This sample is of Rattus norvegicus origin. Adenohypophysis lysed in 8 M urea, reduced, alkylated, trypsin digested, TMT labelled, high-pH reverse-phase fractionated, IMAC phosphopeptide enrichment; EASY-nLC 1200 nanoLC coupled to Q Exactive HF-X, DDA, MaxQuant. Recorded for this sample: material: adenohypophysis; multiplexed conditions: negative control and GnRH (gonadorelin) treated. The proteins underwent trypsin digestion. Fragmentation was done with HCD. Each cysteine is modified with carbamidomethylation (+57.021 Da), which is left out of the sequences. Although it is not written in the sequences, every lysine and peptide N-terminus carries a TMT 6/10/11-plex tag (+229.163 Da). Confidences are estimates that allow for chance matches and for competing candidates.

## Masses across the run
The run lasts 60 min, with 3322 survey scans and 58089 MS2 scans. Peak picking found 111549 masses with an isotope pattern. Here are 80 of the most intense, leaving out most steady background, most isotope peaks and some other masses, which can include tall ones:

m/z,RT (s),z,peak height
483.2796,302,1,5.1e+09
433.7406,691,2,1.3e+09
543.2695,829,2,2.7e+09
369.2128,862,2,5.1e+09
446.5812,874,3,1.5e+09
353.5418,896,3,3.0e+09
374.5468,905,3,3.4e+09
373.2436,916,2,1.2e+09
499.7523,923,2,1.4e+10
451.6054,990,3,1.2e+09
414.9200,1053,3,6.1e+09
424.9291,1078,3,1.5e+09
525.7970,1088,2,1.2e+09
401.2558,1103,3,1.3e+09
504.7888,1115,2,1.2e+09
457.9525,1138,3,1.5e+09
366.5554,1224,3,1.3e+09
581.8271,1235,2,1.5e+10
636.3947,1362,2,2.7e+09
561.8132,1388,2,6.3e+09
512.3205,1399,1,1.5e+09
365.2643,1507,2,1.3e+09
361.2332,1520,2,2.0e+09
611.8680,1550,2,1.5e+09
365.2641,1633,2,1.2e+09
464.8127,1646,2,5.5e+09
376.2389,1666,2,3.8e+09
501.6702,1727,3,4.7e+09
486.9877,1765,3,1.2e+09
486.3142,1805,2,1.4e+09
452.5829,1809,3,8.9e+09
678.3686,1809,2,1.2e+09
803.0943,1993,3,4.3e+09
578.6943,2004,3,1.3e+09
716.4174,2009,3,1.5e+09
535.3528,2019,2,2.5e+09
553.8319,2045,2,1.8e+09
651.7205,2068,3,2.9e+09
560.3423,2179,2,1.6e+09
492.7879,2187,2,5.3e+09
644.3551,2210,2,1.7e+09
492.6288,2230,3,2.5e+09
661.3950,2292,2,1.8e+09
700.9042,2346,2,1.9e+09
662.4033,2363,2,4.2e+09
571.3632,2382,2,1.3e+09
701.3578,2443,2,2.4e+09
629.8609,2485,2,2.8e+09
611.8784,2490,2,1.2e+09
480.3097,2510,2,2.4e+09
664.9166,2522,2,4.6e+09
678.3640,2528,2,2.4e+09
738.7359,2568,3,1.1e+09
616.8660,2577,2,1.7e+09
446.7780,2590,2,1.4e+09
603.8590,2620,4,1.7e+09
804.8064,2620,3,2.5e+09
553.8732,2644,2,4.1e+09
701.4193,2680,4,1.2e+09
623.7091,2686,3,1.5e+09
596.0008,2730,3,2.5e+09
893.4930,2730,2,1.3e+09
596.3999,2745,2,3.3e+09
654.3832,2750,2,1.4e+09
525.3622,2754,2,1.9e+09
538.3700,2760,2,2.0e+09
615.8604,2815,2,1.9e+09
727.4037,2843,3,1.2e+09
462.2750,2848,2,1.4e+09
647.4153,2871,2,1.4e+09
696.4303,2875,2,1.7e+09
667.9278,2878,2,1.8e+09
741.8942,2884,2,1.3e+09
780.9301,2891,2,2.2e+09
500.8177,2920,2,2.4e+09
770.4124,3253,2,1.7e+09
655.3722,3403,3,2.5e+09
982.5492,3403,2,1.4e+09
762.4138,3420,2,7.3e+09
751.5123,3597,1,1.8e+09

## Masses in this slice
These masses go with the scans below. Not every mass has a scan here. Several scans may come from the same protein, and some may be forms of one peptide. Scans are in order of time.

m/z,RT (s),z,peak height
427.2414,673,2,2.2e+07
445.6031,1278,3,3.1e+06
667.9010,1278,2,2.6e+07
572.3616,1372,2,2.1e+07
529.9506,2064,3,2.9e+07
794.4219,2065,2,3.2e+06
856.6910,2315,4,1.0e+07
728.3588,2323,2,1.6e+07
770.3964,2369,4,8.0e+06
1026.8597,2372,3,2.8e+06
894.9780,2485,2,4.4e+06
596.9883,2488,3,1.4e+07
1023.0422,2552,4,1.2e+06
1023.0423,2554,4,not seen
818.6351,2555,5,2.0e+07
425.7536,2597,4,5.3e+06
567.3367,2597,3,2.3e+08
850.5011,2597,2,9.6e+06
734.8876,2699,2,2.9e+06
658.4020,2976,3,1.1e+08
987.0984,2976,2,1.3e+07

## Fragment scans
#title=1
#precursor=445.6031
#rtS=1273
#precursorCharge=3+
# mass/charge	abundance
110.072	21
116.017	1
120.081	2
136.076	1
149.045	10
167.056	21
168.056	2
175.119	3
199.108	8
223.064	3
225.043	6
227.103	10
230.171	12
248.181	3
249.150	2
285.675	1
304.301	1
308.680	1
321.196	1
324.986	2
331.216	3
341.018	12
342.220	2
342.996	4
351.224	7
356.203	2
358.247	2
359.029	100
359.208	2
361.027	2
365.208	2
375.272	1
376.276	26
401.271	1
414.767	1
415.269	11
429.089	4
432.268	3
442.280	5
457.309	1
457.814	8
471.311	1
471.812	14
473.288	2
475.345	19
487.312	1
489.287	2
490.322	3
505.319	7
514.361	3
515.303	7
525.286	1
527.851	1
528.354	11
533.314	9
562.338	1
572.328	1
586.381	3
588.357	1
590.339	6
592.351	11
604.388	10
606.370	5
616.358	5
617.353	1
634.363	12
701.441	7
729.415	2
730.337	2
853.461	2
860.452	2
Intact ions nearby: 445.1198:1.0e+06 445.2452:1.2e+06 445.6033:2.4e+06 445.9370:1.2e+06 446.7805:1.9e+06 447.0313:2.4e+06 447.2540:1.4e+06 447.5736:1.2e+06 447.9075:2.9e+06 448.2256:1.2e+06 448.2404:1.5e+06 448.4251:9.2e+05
Fragment annotation: 376.276 is y1, 475.345 is y2, 230.171 is whole tag, 634.363 is b4, 604.388 is y3, 533.314 is b3, 351.224 is y4 2+, 515.303 is b3-H2O, 701.441 is y4, 505.319 is a3, 616.358 is b4-H2O, 606.370 is a4, 586.381 is y3-H2O, 331.216 is b1, 432.268 is b2, 342.220 is y4-H2O 2+, 860.452 is b6
Proposed peptide: TTTTPEVK (very strong)

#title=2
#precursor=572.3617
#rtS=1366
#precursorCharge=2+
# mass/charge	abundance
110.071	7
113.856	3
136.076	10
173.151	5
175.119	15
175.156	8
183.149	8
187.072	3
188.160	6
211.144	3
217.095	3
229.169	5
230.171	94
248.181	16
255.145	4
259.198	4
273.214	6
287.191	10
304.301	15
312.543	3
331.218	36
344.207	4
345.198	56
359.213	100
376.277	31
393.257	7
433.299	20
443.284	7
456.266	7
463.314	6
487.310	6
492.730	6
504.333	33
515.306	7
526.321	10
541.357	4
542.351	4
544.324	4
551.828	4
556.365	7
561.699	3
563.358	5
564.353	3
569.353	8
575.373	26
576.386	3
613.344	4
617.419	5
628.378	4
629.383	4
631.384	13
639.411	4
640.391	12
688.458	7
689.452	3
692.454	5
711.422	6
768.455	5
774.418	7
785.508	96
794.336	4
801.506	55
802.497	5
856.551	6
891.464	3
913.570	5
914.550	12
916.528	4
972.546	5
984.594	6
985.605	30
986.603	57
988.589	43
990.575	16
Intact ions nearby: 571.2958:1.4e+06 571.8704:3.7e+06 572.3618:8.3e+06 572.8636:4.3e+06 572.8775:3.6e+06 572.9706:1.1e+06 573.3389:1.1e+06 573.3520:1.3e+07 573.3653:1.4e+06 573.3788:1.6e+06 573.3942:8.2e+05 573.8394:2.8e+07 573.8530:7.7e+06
Fragment annotation: 359.213 is b1, 785.508 is y6, 230.171 is whole tag, 331.218 is a1, 504.333 is y3, 376.277 is y1, 575.373 is y4, 433.299 is y2, 640.391 is b4, 569.353 is b3, 688.458 is y5, 393.257 is y6 2+, 456.266 is b2, 487.310 is y3-NH3, 711.422 is b5, 563.358 is p-H2O 2+, 768.455 is b6, 541.357 is a3
Proposed peptide: EPIAAGK (strong) / EPLAAGK (very weak)
I/L variants: identical fragment masses.

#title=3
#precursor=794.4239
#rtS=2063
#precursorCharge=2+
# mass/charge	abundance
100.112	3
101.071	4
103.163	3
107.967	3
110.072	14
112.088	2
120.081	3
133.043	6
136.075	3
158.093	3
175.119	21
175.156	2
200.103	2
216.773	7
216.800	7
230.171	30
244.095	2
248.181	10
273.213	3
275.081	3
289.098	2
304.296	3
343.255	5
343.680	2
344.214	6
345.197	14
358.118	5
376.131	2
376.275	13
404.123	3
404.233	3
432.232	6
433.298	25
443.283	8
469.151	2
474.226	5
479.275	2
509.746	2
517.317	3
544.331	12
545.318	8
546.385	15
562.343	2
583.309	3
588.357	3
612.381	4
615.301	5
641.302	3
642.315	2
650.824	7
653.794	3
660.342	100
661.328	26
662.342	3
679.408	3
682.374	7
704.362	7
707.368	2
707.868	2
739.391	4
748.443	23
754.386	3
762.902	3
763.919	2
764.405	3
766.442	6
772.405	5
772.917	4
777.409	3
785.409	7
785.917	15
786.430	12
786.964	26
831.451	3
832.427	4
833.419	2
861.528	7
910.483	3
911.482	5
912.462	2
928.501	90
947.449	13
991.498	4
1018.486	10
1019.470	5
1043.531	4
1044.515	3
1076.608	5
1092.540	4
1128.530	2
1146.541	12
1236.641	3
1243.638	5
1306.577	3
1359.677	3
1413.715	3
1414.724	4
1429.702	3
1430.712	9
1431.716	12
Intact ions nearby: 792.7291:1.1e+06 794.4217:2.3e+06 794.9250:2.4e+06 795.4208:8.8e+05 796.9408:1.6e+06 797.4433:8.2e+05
Fragment annotation: 660.342 is b4, 928.501 is y8, 230.171 is whole tag, 175.119 is y1, 785.917 is p-NH3 2+, 345.197 is b1, 110.072 is imm H, 545.318 is b3, 785.409 is p-H2O 2+, 650.824 is b10 2+, 432.232 is b2, 911.482 is y8-NH3, 1243.638 is y11, 615.301 is b9 2+, 1092.540 is b8, 991.498 is b7, 1414.724 is b11 isotope, 739.391 is b5-H2O, 1043.531 is y9, 404.233 is a2, 517.317 is a3, 831.451 is y7, 1413.715 is b11, 120.081 is imm F, 158.093 is y1-NH3, 910.483 is y8-H2O, 641.302 is PSFTHA internal, 479.275 is y4-NH3, 112.088 is imm R-NH3, 707.868 is b11 2+ isotope, 707.368 is b11 2+
Proposed peptide: DSLDPSFTHALR (very strong)

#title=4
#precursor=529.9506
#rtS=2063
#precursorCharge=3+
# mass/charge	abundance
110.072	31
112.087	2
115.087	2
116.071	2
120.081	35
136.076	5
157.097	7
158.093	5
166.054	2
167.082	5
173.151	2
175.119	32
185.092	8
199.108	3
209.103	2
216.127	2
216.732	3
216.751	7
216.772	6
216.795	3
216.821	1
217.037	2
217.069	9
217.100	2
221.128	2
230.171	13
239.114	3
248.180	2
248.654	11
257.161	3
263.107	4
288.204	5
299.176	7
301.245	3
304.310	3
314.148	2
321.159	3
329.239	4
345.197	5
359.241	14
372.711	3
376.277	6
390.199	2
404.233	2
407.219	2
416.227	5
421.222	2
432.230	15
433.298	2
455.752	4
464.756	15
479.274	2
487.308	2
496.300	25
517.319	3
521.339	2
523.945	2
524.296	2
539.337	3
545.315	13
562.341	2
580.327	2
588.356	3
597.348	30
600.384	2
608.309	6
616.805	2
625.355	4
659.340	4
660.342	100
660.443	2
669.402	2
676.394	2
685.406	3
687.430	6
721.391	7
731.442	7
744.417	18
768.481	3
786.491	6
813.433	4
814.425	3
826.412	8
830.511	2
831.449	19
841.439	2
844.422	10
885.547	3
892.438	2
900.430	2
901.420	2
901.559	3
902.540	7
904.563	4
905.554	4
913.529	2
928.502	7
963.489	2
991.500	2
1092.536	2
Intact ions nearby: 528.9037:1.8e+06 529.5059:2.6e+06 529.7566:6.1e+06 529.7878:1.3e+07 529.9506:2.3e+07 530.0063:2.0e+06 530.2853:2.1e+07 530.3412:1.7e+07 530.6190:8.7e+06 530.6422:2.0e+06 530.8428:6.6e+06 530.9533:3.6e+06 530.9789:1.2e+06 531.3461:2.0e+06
The same neutral mass as scan 3, at another charge and at about the same time. Recurring here: that scan's b2, b3, b4, b7, b8, y1, y7 and y8.
Fragment annotation: 660.342 is b4, 120.081 is imm F, 175.119 is y1, 110.072 is imm H, 597.348 is y5, 496.300 is y4, 831.449 is y7, 744.417 is y6, 432.230 is b2, 464.756 is y8 2+, 359.241 is y3, 545.315 is b3, 230.171 is whole tag, 248.654 is y4 2+, 844.422 is b6, 826.412 is b6-H2O, 185.092 is PS internal, 157.097 is PS-CO internal, 928.502 is y8, 299.176 is y5 2+, 345.197 is b1, 288.204 is y2, 158.093 is y1-NH3, 167.082 is PS-H2O internal, 416.227 is y7 2+, 813.433 is y7-H2O, 455.752 is y8-H2O 2+, 814.425 is y7-NH3, 517.319 is a3, 372.711 is y6 2+, 239.114 is TH internal, 404.233 is a2, 479.274 is y4-NH3, 580.327 is y5-NH3, 1092.536 is b8, 209.103 is HA internal, 112.087 is imm R-NH3, 991.500 is b7, 523.945 is p-H2O 3+, 407.219 is y7-H2O 2+
Proposed peptide: DSLDPSFTHALR (very strong)

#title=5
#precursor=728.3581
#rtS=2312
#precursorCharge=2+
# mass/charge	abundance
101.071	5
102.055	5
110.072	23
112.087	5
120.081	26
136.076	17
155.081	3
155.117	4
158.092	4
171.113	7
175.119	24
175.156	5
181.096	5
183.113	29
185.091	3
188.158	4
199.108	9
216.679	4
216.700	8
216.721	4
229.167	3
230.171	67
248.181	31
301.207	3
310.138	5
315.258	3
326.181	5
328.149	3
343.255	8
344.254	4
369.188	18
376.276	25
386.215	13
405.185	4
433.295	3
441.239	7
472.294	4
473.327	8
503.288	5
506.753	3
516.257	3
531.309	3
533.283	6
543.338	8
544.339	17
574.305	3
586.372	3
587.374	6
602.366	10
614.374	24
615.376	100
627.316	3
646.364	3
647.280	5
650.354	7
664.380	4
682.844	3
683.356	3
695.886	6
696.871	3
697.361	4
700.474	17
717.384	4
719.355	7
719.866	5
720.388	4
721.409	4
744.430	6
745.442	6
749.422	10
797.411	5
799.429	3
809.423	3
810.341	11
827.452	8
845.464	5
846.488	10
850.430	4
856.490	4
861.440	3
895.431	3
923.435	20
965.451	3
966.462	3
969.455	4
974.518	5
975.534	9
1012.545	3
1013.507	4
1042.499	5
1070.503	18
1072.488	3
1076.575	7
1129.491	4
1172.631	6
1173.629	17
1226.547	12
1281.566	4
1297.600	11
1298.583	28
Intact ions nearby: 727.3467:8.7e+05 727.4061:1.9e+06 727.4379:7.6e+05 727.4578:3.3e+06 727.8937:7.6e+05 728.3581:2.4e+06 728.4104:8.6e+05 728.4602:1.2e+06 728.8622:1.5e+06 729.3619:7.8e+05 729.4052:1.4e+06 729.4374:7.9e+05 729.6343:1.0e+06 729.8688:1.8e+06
Fragment annotation: 230.171 is whole tag, 120.081 is imm F, 175.119 is y1, 923.435 is b5, 369.188 is y4-NH3, 1070.503 is b6, 136.076 is imm Y, 386.215 is y4, 810.341 is b4, 719.355 is p-H2O 2+, 533.283 is y5, 647.280 is b3, 112.087 is imm R-NH3, 1042.499 is a6, 158.092 is y1-NH3, 969.455 is y8, 1129.491 is y9, 895.431 is a5, 646.364 is y6, 516.257 is y5-NH3, 809.423 is y7
Proposed peptide: PCCYIFPGGR (very strong)

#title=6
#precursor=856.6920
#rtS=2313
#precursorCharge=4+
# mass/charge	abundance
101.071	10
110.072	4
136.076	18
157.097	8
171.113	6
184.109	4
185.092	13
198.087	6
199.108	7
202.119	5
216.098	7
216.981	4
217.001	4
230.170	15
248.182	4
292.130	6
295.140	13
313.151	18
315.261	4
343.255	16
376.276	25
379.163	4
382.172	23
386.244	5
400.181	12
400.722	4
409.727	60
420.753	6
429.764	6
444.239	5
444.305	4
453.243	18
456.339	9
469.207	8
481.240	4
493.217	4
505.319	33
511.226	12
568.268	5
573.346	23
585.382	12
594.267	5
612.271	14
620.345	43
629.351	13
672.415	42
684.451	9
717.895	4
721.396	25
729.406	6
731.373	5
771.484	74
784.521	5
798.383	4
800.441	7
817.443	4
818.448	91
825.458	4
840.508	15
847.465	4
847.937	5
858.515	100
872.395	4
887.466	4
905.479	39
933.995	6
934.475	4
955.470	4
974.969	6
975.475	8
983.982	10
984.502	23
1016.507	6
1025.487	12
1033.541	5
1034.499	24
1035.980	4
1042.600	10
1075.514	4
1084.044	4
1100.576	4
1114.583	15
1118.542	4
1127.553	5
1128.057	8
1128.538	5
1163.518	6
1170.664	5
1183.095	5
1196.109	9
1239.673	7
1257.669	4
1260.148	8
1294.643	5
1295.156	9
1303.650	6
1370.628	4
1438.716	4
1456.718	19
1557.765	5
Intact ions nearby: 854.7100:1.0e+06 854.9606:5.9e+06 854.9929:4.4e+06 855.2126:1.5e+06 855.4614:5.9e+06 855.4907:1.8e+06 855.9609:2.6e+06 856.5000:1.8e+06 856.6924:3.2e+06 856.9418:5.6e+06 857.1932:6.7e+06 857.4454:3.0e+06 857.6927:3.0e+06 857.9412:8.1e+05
Fragment annotation: 858.515 is b6, 818.448 is y5, 771.484 is b5, 409.727 is y5 2+, 620.345 is y3, 672.415 is b4, 905.479 is y6, 505.319 is y2, 376.276 is y1, 721.396 is y4, 1034.499 is y17 2+, 573.346 is b3, 1456.718 is y10, 136.076 is imm Y, 453.243 is y6 2+, 313.151 is PSQ internal, 1114.583 is b20 2+, 230.170 is whole tag, 840.508 is b6-H2O, 185.092 is SP internal, 295.140 is PSQ-H2O internal, 400.181 is SPSQ internal, 1025.487 is y17-H2O 2+, 1042.600 is b8, 983.982 is y16 2+, 101.071 is imm Q, 1196.109 is b21 2+, 1295.156 is b23-NH3 2+, 975.475 is y16-H2O 2+ isotope, 1260.148 is b22 2+, 1128.057 is y19 2+ isotope, 157.097 is SP-CO internal, 216.098 is SQ internal, 199.108 is TP internal, 1239.673 is b10-H2O, 800.441 is y5-H2O, 292.130 is YQ internal, 1303.650 is b23 2+, 171.113 is TP-CO internal, 1016.507 is y7-NH3, 974.969 is y16-H2O 2+, 933.995 is b17 2+, 198.087 is SQ-H2O internal, 444.239 is y6-H2O 2+, 1033.541 is y7, 1127.553 is y19 2+, 1294.643 is b23-H2O 2+, 1170.664 is b9, 1557.765 is y11, 110.072 is imm H, 444.305 is b2, 1118.542 is y19-H2O 2+, 400.722 is y5-H2O 2+, 887.466 is y6-H2O, 1084.044 is y18 2+, 1075.514 is y18-NH3 2+, 1438.716 is y10-H2O, 955.470 is y15 2+, 379.163 is YQS internal
Proposed peptide: TLEVVSPSQSVTGSAGHTPYYQSPTDEK (very strong)

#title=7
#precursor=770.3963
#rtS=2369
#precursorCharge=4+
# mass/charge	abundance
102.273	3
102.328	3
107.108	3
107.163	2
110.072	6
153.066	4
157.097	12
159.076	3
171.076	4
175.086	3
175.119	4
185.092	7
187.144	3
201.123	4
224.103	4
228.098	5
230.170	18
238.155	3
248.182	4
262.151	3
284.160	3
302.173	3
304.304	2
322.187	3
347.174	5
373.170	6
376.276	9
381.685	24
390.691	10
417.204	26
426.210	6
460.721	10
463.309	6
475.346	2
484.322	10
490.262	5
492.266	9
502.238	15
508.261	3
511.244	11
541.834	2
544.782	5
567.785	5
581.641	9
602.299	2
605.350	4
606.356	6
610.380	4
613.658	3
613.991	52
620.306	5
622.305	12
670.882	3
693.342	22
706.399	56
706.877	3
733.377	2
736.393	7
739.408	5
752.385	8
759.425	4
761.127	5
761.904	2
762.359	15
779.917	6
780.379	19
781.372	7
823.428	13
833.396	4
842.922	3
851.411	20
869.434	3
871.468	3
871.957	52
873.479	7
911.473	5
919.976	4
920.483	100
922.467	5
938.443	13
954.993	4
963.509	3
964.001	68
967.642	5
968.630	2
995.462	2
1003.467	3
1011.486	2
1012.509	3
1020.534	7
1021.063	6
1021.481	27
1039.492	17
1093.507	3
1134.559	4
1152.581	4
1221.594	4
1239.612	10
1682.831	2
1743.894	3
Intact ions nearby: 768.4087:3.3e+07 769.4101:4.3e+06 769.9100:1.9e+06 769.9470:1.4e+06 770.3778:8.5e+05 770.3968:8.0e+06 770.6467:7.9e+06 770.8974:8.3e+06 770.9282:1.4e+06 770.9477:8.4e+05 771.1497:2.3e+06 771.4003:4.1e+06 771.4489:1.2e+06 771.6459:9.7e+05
Fragment annotation: 920.483 is y12 2+, 964.001 is y13 2+, 613.991 is y12 3+, 871.957 is y11 2+, 1021.481 is b8-H2O, 693.342 is b4, 851.411 is b6, 780.379 is b5, 230.170 is whole tag, 1039.492 is b8, 762.359 is b5-H2O, 938.443 is b7, 823.428 is y10 2+, 622.305 is b3, 157.097 is SP-CO internal, 484.322 is y4 2+, 1239.612 is b10, 581.641 is y11 3+, 376.276 is y1, 185.092 is SP internal, 1020.534 is y14 2+, 736.393 is y8 2+, 779.917 is y9 2+, 606.356 is y6 2+, 463.309 is y2, 967.642 is y4, 911.473 is y12-H2O 2+, 1152.581 is b9, 201.123 is IS internal, 1134.559 is b9-H2O, 954.993 is y13-H2O 2+, 833.396 is b6-H2O, 1221.594 is b10-H2O, 610.380 is y3, 302.173 is STI internal, 670.882 is y7 2+, 159.076 is AS internal, 284.160 is STI-H2O internal, 508.261 is b2, 541.834 is y5 2+
Proposed peptide: DYNASASTISPPSSMEEDKFSK (very strong)

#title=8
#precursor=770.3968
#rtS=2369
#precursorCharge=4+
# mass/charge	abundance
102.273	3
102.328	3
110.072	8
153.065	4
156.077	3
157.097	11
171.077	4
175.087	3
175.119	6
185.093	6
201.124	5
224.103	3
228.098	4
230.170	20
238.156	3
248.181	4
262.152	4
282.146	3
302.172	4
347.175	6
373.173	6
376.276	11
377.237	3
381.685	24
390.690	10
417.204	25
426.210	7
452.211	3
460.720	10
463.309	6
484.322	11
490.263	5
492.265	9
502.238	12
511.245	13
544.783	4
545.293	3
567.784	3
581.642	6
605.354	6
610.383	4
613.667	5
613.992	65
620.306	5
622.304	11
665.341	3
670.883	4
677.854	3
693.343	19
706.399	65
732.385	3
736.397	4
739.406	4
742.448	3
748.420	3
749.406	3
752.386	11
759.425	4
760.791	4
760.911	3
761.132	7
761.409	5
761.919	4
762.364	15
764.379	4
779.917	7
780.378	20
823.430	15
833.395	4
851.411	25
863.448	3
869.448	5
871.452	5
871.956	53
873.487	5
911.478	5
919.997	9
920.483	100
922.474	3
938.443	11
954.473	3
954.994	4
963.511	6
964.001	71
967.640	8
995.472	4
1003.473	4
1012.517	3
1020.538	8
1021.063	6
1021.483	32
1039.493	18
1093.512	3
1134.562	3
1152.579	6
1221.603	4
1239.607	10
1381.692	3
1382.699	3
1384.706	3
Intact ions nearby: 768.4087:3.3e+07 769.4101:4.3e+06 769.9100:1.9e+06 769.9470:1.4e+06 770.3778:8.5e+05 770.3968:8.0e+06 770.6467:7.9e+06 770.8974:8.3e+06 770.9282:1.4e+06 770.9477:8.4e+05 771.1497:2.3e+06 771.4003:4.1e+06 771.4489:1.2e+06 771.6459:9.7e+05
Same precursor as scan 7 and at about the same time. Recurring here: that scan's y9 2+, y10 2+, y11 2+, y11 3+, y12 2+, y12 3+, y13 2+ and y14 2+.
Fragment annotation: 920.483 is y12 2+, 964.001 is y13 2+, 613.992 is y12 3+, 871.956 is y11 2+, 1021.483 is b8-H2O, 851.411 is b6, 780.378 is b5, 230.170 is whole tag, 693.343 is b4, 1039.493 is b8, 823.430 is y10 2+, 762.364 is b5-H2O, 622.304 is b3, 157.097 is SP-CO internal, 938.443 is b7, 484.322 is y4 2+, 376.276 is y1, 1239.607 is b10, 1020.538 is y14 2+, 967.640 is y4, 779.917 is y9 2+, 185.093 is SP internal, 581.642 is y11 3+, 463.309 is y2, 1152.579 is b9, 201.124 is IS internal, 911.478 is y12-H2O 2+, 833.395 is b6-H2O, 1221.603 is b10-H2O, 670.883 is y7 2+, 736.397 is y8 2+, 954.994 is y13-H2O 2+, 610.383 is y3, 302.172 is STI internal, 1134.562 is b9-H2O, 863.448 is y11-NH3 2+, 282.146 is SPP internal, 749.406 is EDKF internal
Proposed peptide: DYNASASTISPPSSMEEDKFSK (very strong)

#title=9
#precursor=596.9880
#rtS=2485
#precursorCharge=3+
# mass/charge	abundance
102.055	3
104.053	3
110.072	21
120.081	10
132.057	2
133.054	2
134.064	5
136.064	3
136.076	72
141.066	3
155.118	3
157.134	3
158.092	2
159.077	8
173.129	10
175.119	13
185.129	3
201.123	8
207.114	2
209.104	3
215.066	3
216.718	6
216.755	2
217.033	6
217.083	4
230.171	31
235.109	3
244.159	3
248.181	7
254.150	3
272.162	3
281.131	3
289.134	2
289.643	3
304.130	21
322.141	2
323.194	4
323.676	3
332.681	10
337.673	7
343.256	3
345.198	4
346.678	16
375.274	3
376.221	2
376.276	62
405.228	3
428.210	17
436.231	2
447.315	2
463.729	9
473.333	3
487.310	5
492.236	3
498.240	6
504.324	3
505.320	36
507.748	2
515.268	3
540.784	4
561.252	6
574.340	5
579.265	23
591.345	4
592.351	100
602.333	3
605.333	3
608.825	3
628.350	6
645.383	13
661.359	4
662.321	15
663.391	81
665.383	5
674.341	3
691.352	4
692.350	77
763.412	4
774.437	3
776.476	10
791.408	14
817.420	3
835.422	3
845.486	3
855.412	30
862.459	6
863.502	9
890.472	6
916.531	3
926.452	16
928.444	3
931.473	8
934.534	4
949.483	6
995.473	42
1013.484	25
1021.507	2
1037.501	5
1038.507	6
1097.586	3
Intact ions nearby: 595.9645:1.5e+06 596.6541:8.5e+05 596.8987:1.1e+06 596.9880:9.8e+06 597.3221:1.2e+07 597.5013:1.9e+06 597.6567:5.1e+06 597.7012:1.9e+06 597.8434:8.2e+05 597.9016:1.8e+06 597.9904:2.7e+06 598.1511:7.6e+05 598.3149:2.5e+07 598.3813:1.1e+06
Fragment annotation: 592.351 is y3, 663.391 is y4, 692.350 is b4, 136.076 is imm Y, 376.276 is y1, 995.473 is b7-H2O, 505.320 is y2, 230.171 is whole tag, 855.412 is b5, 1013.484 is b7, 579.265 is b3, 304.130 is YAS-H2O internal, 926.452 is b6, 645.383 is y4-H2O, 776.476 is y5, 173.129 is SL-CO internal, 863.502 is y6, 201.123 is SL internal, 159.077 is AS internal, 628.350 is b4-CH4SO, 561.252 is b3-H2O, 949.483 is b7-CH4SO, 862.459 is b6-CH4SO, 574.340 is y3-H2O, 487.310 is y2-H2O, 323.194 is y4-H2O 2+, 217.083 is SE internal, 934.534 is y7, 345.198 is b1, 492.236 is b2, 235.109 is YA internal, 272.162 is ASL internal, 157.134 is LA-CO internal, 845.486 is y6-H2O, 674.341 is b4-H2O, 254.150 is ASL-H2O internal, 102.055 is imm E, 515.268 is b3-CH4SO, 141.066 is AS-H2O internal, 104.053 is imm M, 185.129 is LA internal, 244.159 is y2-H2O 2+, 916.531 is y7-H2O, 322.141 is YAS internal, 207.114 is YA-CO internal
Proposed peptide: DM(ox)SLYASLASEK (very strong)

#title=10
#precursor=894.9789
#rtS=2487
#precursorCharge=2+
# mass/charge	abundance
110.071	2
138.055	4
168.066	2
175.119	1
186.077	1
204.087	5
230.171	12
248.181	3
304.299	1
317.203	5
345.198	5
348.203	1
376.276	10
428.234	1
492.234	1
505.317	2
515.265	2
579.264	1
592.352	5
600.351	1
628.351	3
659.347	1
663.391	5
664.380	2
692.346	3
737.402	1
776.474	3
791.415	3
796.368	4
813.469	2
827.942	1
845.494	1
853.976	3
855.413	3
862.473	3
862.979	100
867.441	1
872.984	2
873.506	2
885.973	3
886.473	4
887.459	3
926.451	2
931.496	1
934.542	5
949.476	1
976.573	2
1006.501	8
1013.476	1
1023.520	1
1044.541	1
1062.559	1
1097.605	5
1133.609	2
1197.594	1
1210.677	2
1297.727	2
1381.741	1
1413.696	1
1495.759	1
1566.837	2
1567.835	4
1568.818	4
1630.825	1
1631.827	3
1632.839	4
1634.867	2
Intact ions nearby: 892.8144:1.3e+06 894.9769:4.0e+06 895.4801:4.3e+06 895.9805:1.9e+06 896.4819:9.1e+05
The same neutral mass as scan 9, at another charge and at about the same time. Recurring here: that scan's b6, b7, y1, y2, y3, y4, y5 and y7.
Fragment annotation: 862.979 is p-CH4SO 2+, 230.171 is whole tag, 376.276 is y1, 345.198 is b1, 592.352 is y3, 663.391 is y4, 317.203 is a1, 934.542 is y7, 1097.605 is y8, 886.473 is p-NH3 2+, 791.415 is b5-CH4SO, 885.973 is p-H2O 2+, 855.413 is b5, 692.346 is b4, 628.351 is b4-CH4SO, 776.474 is y5, 926.451 is b6, 505.317 is y2, 1210.677 is y9, 515.265 is b3-CH4SO, 1133.609 is b9-CH4SO, 1297.727 is y10, 579.264 is b3, 1197.594 is b9, 492.234 is b2, 428.234 is b2-CH4SO, 1013.476 is b7, 845.494 is y6-H2O, 1413.696 is b11
Proposed peptide: DM(ox)SLYASLASEK (very strong)

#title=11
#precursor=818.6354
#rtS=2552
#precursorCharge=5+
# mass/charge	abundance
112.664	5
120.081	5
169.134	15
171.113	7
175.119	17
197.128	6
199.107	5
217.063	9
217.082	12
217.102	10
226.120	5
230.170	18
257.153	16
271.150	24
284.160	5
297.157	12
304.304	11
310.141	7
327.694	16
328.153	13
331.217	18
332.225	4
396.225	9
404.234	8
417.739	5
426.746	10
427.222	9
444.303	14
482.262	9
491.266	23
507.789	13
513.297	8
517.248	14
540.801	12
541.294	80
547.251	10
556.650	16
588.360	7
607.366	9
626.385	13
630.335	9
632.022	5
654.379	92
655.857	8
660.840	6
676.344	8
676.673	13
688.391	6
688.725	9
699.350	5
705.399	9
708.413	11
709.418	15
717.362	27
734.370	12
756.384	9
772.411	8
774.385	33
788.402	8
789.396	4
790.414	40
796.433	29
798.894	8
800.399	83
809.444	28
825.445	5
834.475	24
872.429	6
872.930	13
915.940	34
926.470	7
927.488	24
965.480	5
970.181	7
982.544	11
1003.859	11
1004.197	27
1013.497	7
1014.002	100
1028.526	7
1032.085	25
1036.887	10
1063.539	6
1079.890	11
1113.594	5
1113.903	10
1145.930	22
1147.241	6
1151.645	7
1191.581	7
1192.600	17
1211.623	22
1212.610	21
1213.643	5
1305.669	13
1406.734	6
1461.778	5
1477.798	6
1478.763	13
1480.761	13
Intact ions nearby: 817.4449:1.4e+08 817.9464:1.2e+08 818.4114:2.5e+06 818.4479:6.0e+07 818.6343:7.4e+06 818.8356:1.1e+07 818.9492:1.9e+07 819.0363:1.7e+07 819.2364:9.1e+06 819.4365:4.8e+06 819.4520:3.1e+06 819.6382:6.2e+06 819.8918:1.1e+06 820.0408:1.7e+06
Fragment annotation: 1014.002 is y15 2+, 654.379 is b4, 541.294 is b3, 915.940 is y13 2+, 1004.197 is y22 3+ isotope, 1032.085 is b15 2+, 271.150 is b3 2+, 834.475 is b11 2+, 491.266 is b7 2+, 1211.623 is y19 2+, 1145.930 is y26 3+, 230.170 is whole tag, 175.119 is y1, 556.650 is b11 3+, 327.694 is b4 2+, 169.134 is VP-CO internal, 1305.669 is b29 3+, 626.385 is a4, 328.153 is PTE internal, 676.673 is y15 3+ isotope, 297.157 is PQA internal, 734.370 is y10 2+, 540.801 is b8 2+, 1003.859 is y22 3+, 982.544 is b14 2+, 1079.890 is y24 3+, 1036.887 is y23 3+, 426.746 is b6 2+, 547.251 is y4, 427.222 is PTEV internal, 688.725 is b15 3+ isotope, 396.225 is PQAV internal, 482.262 is b7-H2O 2+, 513.297 is a3, 798.894 is y11 2+, 676.344 is y15 3+, 404.234 is b2, 970.181 is y21 3+, 588.360 is TEK internal, 171.113 is AV internal, 310.141 is PTE-H2O internal, 197.128 is VP internal, 1063.539 is y16 2+, 872.429 is y12 2+, 660.840 is y9 2+, 688.391 is b15 3+, 120.081 is imm F, 965.480 is y14 2+, 1113.594 is y25 3+, 226.120 is PQ internal, 284.160 is PVS internal, 417.739 is b6-H2O 2+, 199.107 is PT internal
Proposed peptide: SSHLPTEVTEKPQAVPVSFEFTEAKDENER (very strong)

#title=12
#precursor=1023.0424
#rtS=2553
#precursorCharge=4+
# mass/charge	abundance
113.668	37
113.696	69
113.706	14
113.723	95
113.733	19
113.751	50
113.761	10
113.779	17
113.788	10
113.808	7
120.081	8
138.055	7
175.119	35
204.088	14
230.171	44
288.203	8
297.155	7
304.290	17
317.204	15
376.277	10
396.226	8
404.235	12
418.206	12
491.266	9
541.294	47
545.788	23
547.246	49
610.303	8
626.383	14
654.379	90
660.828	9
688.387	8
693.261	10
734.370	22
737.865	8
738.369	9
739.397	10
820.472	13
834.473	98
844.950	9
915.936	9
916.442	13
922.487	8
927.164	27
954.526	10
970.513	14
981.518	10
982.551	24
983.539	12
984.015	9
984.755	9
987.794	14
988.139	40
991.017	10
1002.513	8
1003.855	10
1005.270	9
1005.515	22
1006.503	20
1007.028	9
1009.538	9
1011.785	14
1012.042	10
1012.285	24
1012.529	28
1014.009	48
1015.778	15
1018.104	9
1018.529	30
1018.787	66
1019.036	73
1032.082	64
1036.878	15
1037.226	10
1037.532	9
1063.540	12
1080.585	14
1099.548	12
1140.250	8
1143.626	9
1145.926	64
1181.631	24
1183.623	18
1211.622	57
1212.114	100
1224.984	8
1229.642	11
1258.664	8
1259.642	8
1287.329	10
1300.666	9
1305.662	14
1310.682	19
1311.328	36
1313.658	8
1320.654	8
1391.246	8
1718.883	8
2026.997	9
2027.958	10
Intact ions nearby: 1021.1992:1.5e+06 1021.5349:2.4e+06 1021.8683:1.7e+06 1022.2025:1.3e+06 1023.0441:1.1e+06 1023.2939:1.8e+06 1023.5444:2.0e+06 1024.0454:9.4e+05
The same neutral mass as scan 11, in a different charge state and at about the same time. Recurring here: scan 11's y10 2+, y13 2+, y15 2+, y16 2+, y19 2+, y22 3+, y23 3+ and y26 3+.
Fragment annotation: 1212.114 is y19 2+ isotope, 834.473 is b11 2+, 654.379 is b4, 1019.036 is p-NH3 4+ isotope, 1018.787 is p-NH3 4+, 1032.082 is b15 2+, 1145.926 is y26 3+, 1211.622 is y19 2+, 547.246 is y4, 1014.009 is y15 2+, 541.294 is b3, 230.171 is whole tag, 175.119 is y1, 1018.529 is p-H2O 4+, 927.164 is y20 3+, 982.551 is b14 2+, 1181.631 is b9, 545.788 is y7 2+, 734.370 is y10 2+, 1310.682 is b10, 1183.623 is y27 3+, 1036.878 is y23 3+, 317.204 is b1, 1305.662 is b29 3+, 1080.585 is b8, 626.383 is a4, 916.442 is y13 2+ isotope, 418.206 is y3, 1063.540 is y16 2+, 404.235 is b2, 1003.855 is y22 3+, 981.518 is b7, 915.936 is y13 2+, 491.266 is b7 2+, 2026.997 is y15, 660.828 is y9 2+, 1002.513 is y6-NH3, 396.226 is PQAV internal, 120.081 is imm F, 1320.654 is y9, 688.387 is b15 3+, 610.303 is y8 2+, 297.155 is PQA internal
Proposed peptide: SSHLPTEVTEKPQAVPVSFEFTEAKDENER (very strong)

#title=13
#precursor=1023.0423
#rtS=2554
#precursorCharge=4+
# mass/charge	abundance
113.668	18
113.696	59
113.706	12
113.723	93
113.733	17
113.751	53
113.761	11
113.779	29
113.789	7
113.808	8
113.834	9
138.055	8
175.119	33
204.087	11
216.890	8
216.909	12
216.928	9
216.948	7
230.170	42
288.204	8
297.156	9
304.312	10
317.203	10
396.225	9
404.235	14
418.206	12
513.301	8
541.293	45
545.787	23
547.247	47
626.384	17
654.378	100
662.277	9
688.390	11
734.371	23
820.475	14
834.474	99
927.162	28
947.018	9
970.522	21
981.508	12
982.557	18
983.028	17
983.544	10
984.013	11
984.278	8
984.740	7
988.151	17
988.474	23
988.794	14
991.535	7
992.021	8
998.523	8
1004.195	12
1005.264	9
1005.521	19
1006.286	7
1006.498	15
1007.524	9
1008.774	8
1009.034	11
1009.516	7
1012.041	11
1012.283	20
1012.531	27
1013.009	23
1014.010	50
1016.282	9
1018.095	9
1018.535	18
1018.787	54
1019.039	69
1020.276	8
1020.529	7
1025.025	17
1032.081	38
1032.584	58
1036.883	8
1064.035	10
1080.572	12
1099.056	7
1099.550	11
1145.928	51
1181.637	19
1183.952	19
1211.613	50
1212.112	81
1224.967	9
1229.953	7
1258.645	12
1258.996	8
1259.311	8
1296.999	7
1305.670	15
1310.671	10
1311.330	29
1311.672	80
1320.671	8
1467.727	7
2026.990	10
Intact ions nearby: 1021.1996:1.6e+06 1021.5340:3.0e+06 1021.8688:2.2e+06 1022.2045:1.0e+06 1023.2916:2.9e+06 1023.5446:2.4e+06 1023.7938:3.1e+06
Same precursor as scan 12 and at about the same time. Shared peaks include that scan's y9, y10 2+, y15, y15 2+, y19 2+, y20 3+, y23 3+ and y26 3+.
Fragment annotation: 654.378 is b4, 834.474 is b11 2+, 1212.112 is y19 2+ isotope, 1019.039 is p-NH3 4+ isotope, 1032.584 is b15 2+ isotope, 1018.787 is p-NH3 4+, 1145.928 is y26 3+, 1014.010 is y15 2+, 1211.613 is y19 2+, 547.247 is y4, 541.293 is b3, 230.170 is whole tag, 1032.081 is b15 2+, 175.119 is y1, 927.162 is y20 3+, 734.371 is y10 2+, 545.787 is y7 2+, 1181.637 is b9, 982.557 is b14 2+, 1018.535 is p-H2O 4+, 626.384 is a4, 1305.670 is b29 3+, 404.235 is b2, 418.206 is y3, 981.508 is b7, 688.390 is b15 3+, 1099.550 is y17 2+ isotope, 2026.990 is y15, 317.203 is b1, 1310.671 is b10, 662.277 is y5, 947.018 is b13 2+, 297.156 is PQA internal, 396.225 is PQAV internal, 513.301 is a3, 1036.883 is y23 3+, 1320.671 is y9, 1099.056 is y17 2+, 1467.727 is y10
Proposed peptide: SSHLPTEVTEKPQAVPVSFEFTEAKDENER (very strong)

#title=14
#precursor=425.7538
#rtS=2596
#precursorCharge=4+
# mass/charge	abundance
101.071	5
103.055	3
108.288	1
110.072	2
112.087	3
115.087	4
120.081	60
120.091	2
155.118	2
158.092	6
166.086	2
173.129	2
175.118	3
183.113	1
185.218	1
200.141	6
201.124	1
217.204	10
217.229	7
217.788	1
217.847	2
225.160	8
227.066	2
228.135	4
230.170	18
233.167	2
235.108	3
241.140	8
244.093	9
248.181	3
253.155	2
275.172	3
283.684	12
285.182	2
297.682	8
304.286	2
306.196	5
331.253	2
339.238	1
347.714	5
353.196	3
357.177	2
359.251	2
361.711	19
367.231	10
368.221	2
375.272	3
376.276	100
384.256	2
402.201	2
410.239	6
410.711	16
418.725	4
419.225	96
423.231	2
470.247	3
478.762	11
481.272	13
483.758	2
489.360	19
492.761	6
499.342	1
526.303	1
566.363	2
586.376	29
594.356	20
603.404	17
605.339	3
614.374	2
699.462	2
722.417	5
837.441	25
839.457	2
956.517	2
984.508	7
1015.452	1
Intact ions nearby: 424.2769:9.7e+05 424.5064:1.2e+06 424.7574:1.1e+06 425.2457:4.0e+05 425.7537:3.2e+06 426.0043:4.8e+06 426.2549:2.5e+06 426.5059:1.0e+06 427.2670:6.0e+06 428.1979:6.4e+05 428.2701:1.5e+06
Fragment annotation: 376.276 is y1, 419.225 is b5 2+, 120.081 is imm F, 586.376 is y3-NH3, 837.441 is b5, 594.356 is b3, 361.711 is b4 2+, 489.360 is y2, 230.170 is whole tag, 603.404 is y3, 410.711 is b5-NH3 2+, 481.272 is b2, 367.231 is b1, 244.093 is QD internal, 241.140 is b2 2+, 297.682 is b3 2+, 984.508 is b6, 492.761 is b6 2+, 200.141 is NL-CO internal, 722.417 is b4, 101.071 is imm Q, 228.135 is NL internal, 353.196 is b4-NH3 2+, 699.462 is y4-NH3, 359.251 is y1-NH3, 110.072 is imm H, 566.363 is a3, 956.517 is a6, 357.177 is LQD internal, 483.758 is b6-H2O 2+, 339.238 is a1
Proposed peptide: HNLQDFINIK (very strong)

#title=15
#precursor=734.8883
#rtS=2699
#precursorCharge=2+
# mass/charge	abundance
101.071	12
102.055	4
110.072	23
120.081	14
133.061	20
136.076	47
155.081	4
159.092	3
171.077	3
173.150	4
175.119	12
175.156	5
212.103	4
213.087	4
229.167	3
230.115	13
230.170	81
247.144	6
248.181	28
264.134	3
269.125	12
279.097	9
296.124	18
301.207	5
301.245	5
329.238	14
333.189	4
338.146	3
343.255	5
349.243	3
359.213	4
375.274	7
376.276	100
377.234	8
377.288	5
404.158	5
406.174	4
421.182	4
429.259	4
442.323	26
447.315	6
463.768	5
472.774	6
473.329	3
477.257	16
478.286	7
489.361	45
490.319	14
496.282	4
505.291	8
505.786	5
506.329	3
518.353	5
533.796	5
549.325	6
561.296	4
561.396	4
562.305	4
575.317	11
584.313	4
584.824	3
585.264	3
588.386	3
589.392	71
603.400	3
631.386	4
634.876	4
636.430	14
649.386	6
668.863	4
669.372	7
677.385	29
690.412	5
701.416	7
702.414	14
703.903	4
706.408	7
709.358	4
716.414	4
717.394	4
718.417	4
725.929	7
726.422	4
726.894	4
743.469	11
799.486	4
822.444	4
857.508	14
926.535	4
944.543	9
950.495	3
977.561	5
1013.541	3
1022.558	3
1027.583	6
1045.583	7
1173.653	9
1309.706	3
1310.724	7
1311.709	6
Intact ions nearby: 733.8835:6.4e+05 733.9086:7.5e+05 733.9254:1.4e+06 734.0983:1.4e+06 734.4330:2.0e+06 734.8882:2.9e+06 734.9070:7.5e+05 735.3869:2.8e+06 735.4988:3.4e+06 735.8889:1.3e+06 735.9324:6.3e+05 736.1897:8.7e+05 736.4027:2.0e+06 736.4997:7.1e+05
Fragment annotation: 230.170 is whole tag, 589.392 is b3, 136.076 is imm Y, 442.323 is b2, 133.061 is y1, 296.124 is y2, 120.081 is imm F, 857.508 is b6, 329.238 is b1, 269.125 is PGN internal, 101.071 is imm Q, 743.469 is b5, 279.097 is y2-NH3, 944.543 is b7, 1173.653 is b9, 1045.583 is b8, 1027.583 is b8-H2O, 301.245 is a1, 406.174 is y3-H2O, 926.535 is b7-H2O, 561.396 is a3, 585.264 is PGNSTQ internal
Proposed peptide: VLFPGNSTQYN (very strong)

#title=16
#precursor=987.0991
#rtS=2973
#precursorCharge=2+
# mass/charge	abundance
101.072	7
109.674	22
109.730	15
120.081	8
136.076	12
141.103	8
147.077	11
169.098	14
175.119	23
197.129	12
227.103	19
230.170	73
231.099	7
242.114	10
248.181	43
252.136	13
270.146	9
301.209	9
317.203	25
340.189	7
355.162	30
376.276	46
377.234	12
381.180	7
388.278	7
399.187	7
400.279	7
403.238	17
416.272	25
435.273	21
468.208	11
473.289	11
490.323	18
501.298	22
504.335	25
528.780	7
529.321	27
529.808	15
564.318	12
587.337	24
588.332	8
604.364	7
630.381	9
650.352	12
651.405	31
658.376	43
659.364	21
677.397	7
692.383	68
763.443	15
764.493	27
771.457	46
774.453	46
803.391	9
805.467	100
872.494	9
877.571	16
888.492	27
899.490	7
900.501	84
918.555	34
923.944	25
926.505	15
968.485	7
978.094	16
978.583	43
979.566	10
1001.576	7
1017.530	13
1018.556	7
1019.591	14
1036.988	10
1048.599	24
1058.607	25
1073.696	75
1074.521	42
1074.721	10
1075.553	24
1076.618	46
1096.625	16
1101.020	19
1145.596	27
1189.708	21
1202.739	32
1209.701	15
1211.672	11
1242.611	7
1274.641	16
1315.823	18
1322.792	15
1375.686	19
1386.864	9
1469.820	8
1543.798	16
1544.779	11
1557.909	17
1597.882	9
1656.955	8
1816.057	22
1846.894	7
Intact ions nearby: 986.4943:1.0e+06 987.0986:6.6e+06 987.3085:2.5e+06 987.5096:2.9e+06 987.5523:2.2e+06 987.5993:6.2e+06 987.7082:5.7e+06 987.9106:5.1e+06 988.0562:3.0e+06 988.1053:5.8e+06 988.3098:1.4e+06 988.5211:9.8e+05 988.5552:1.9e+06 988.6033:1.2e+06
Fragment annotation: 900.501 is b7, 1073.696 is y7, 230.170 is whole tag, 771.457 is b6, 376.276 is y1, 978.583 is p-NH3 2+, 658.376 is b5, 1202.739 is y8, 651.405 is y3, 764.493 is y4, 504.335 is y2, 416.272 is b2, 317.203 is b1, 587.337 is b4, 1315.823 is y9, 978.094 is p-H2O 2+, 1096.625 is b9, 877.571 is y5, 1209.701 is b10, 1322.792 is b11, 473.289 is b3, 1386.864 is y10, 630.381 is a5, 120.081 is imm F, 340.189 is IEP internal, 101.072 is imm Q, 388.278 is a2
Proposed peptide: SVGNAIEPVILFQK (very strong)
Apparently also in the isolation window: FICIYPAYLNNK (2+), giving 490.323 is b2, 604.364 is y3, 650.352 is b3, 763.443 is b4, 926.505 is b5, 1048.599 is y7, 1211.672 is y8

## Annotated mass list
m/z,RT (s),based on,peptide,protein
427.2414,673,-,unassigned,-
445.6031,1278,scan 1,TTTTPEVK,Map1b
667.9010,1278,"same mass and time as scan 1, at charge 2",TTTTPEVK,Map1b
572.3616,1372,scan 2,EPIAAGK,Map1b (or a close relative)
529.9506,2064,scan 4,DSLDPSFTHALR,Khdrbs3
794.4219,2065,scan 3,DSLDPSFTHALR,Khdrbs3
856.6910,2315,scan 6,TLEVVSPSQSVTGSAGHTPYYQSPTDEK,Map1b
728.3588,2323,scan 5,PCCYIFPGGR,Map1b (or a close relative)
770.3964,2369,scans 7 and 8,DYNASASTISPPSSMEEDKFSK,Map1b
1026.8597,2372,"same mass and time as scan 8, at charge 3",DYNASASTISPPSSMEEDKFSK,Map1b
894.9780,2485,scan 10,DM(ox)SLYASLASEK,Map1b
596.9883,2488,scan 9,DM(ox)SLYASLASEK,Map1b
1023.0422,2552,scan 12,SSHLPTEVTEKPQAVPVSFEFTEAKDENER,Map1b
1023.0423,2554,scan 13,SSHLPTEVTEKPQAVPVSFEFTEAKDENER,Map1b
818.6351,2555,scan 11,SSHLPTEVTEKPQAVPVSFEFTEAKDENER,Map1b
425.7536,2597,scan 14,HNLQDFINIK,Map1b
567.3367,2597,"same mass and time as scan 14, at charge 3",HNLQDFINIK,Map1b
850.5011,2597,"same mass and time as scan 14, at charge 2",HNLQDFINIK,Map1b
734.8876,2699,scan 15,VLFPGNSTQYN,Map1b
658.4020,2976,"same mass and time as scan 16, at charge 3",SVGNAIEPVILFQK,Map1b
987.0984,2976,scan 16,SVGNAIEPVILFQK,Map1b

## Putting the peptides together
- Scans 1, 2, 5, 6, 7, 8, 9, 10, 11, 12, 13, 14, 15 and 16: 10 peptides of Microtubule-associated protein 1B (Map1b, P15205). These scans cover residues 204-213, 260-269, 401-414, 487-497, 766-772, 1192-1213, 1310-1367, 1751-1762 and 2295-2302 of its 2461 residues. 2 of the peptides could also come from a close relative.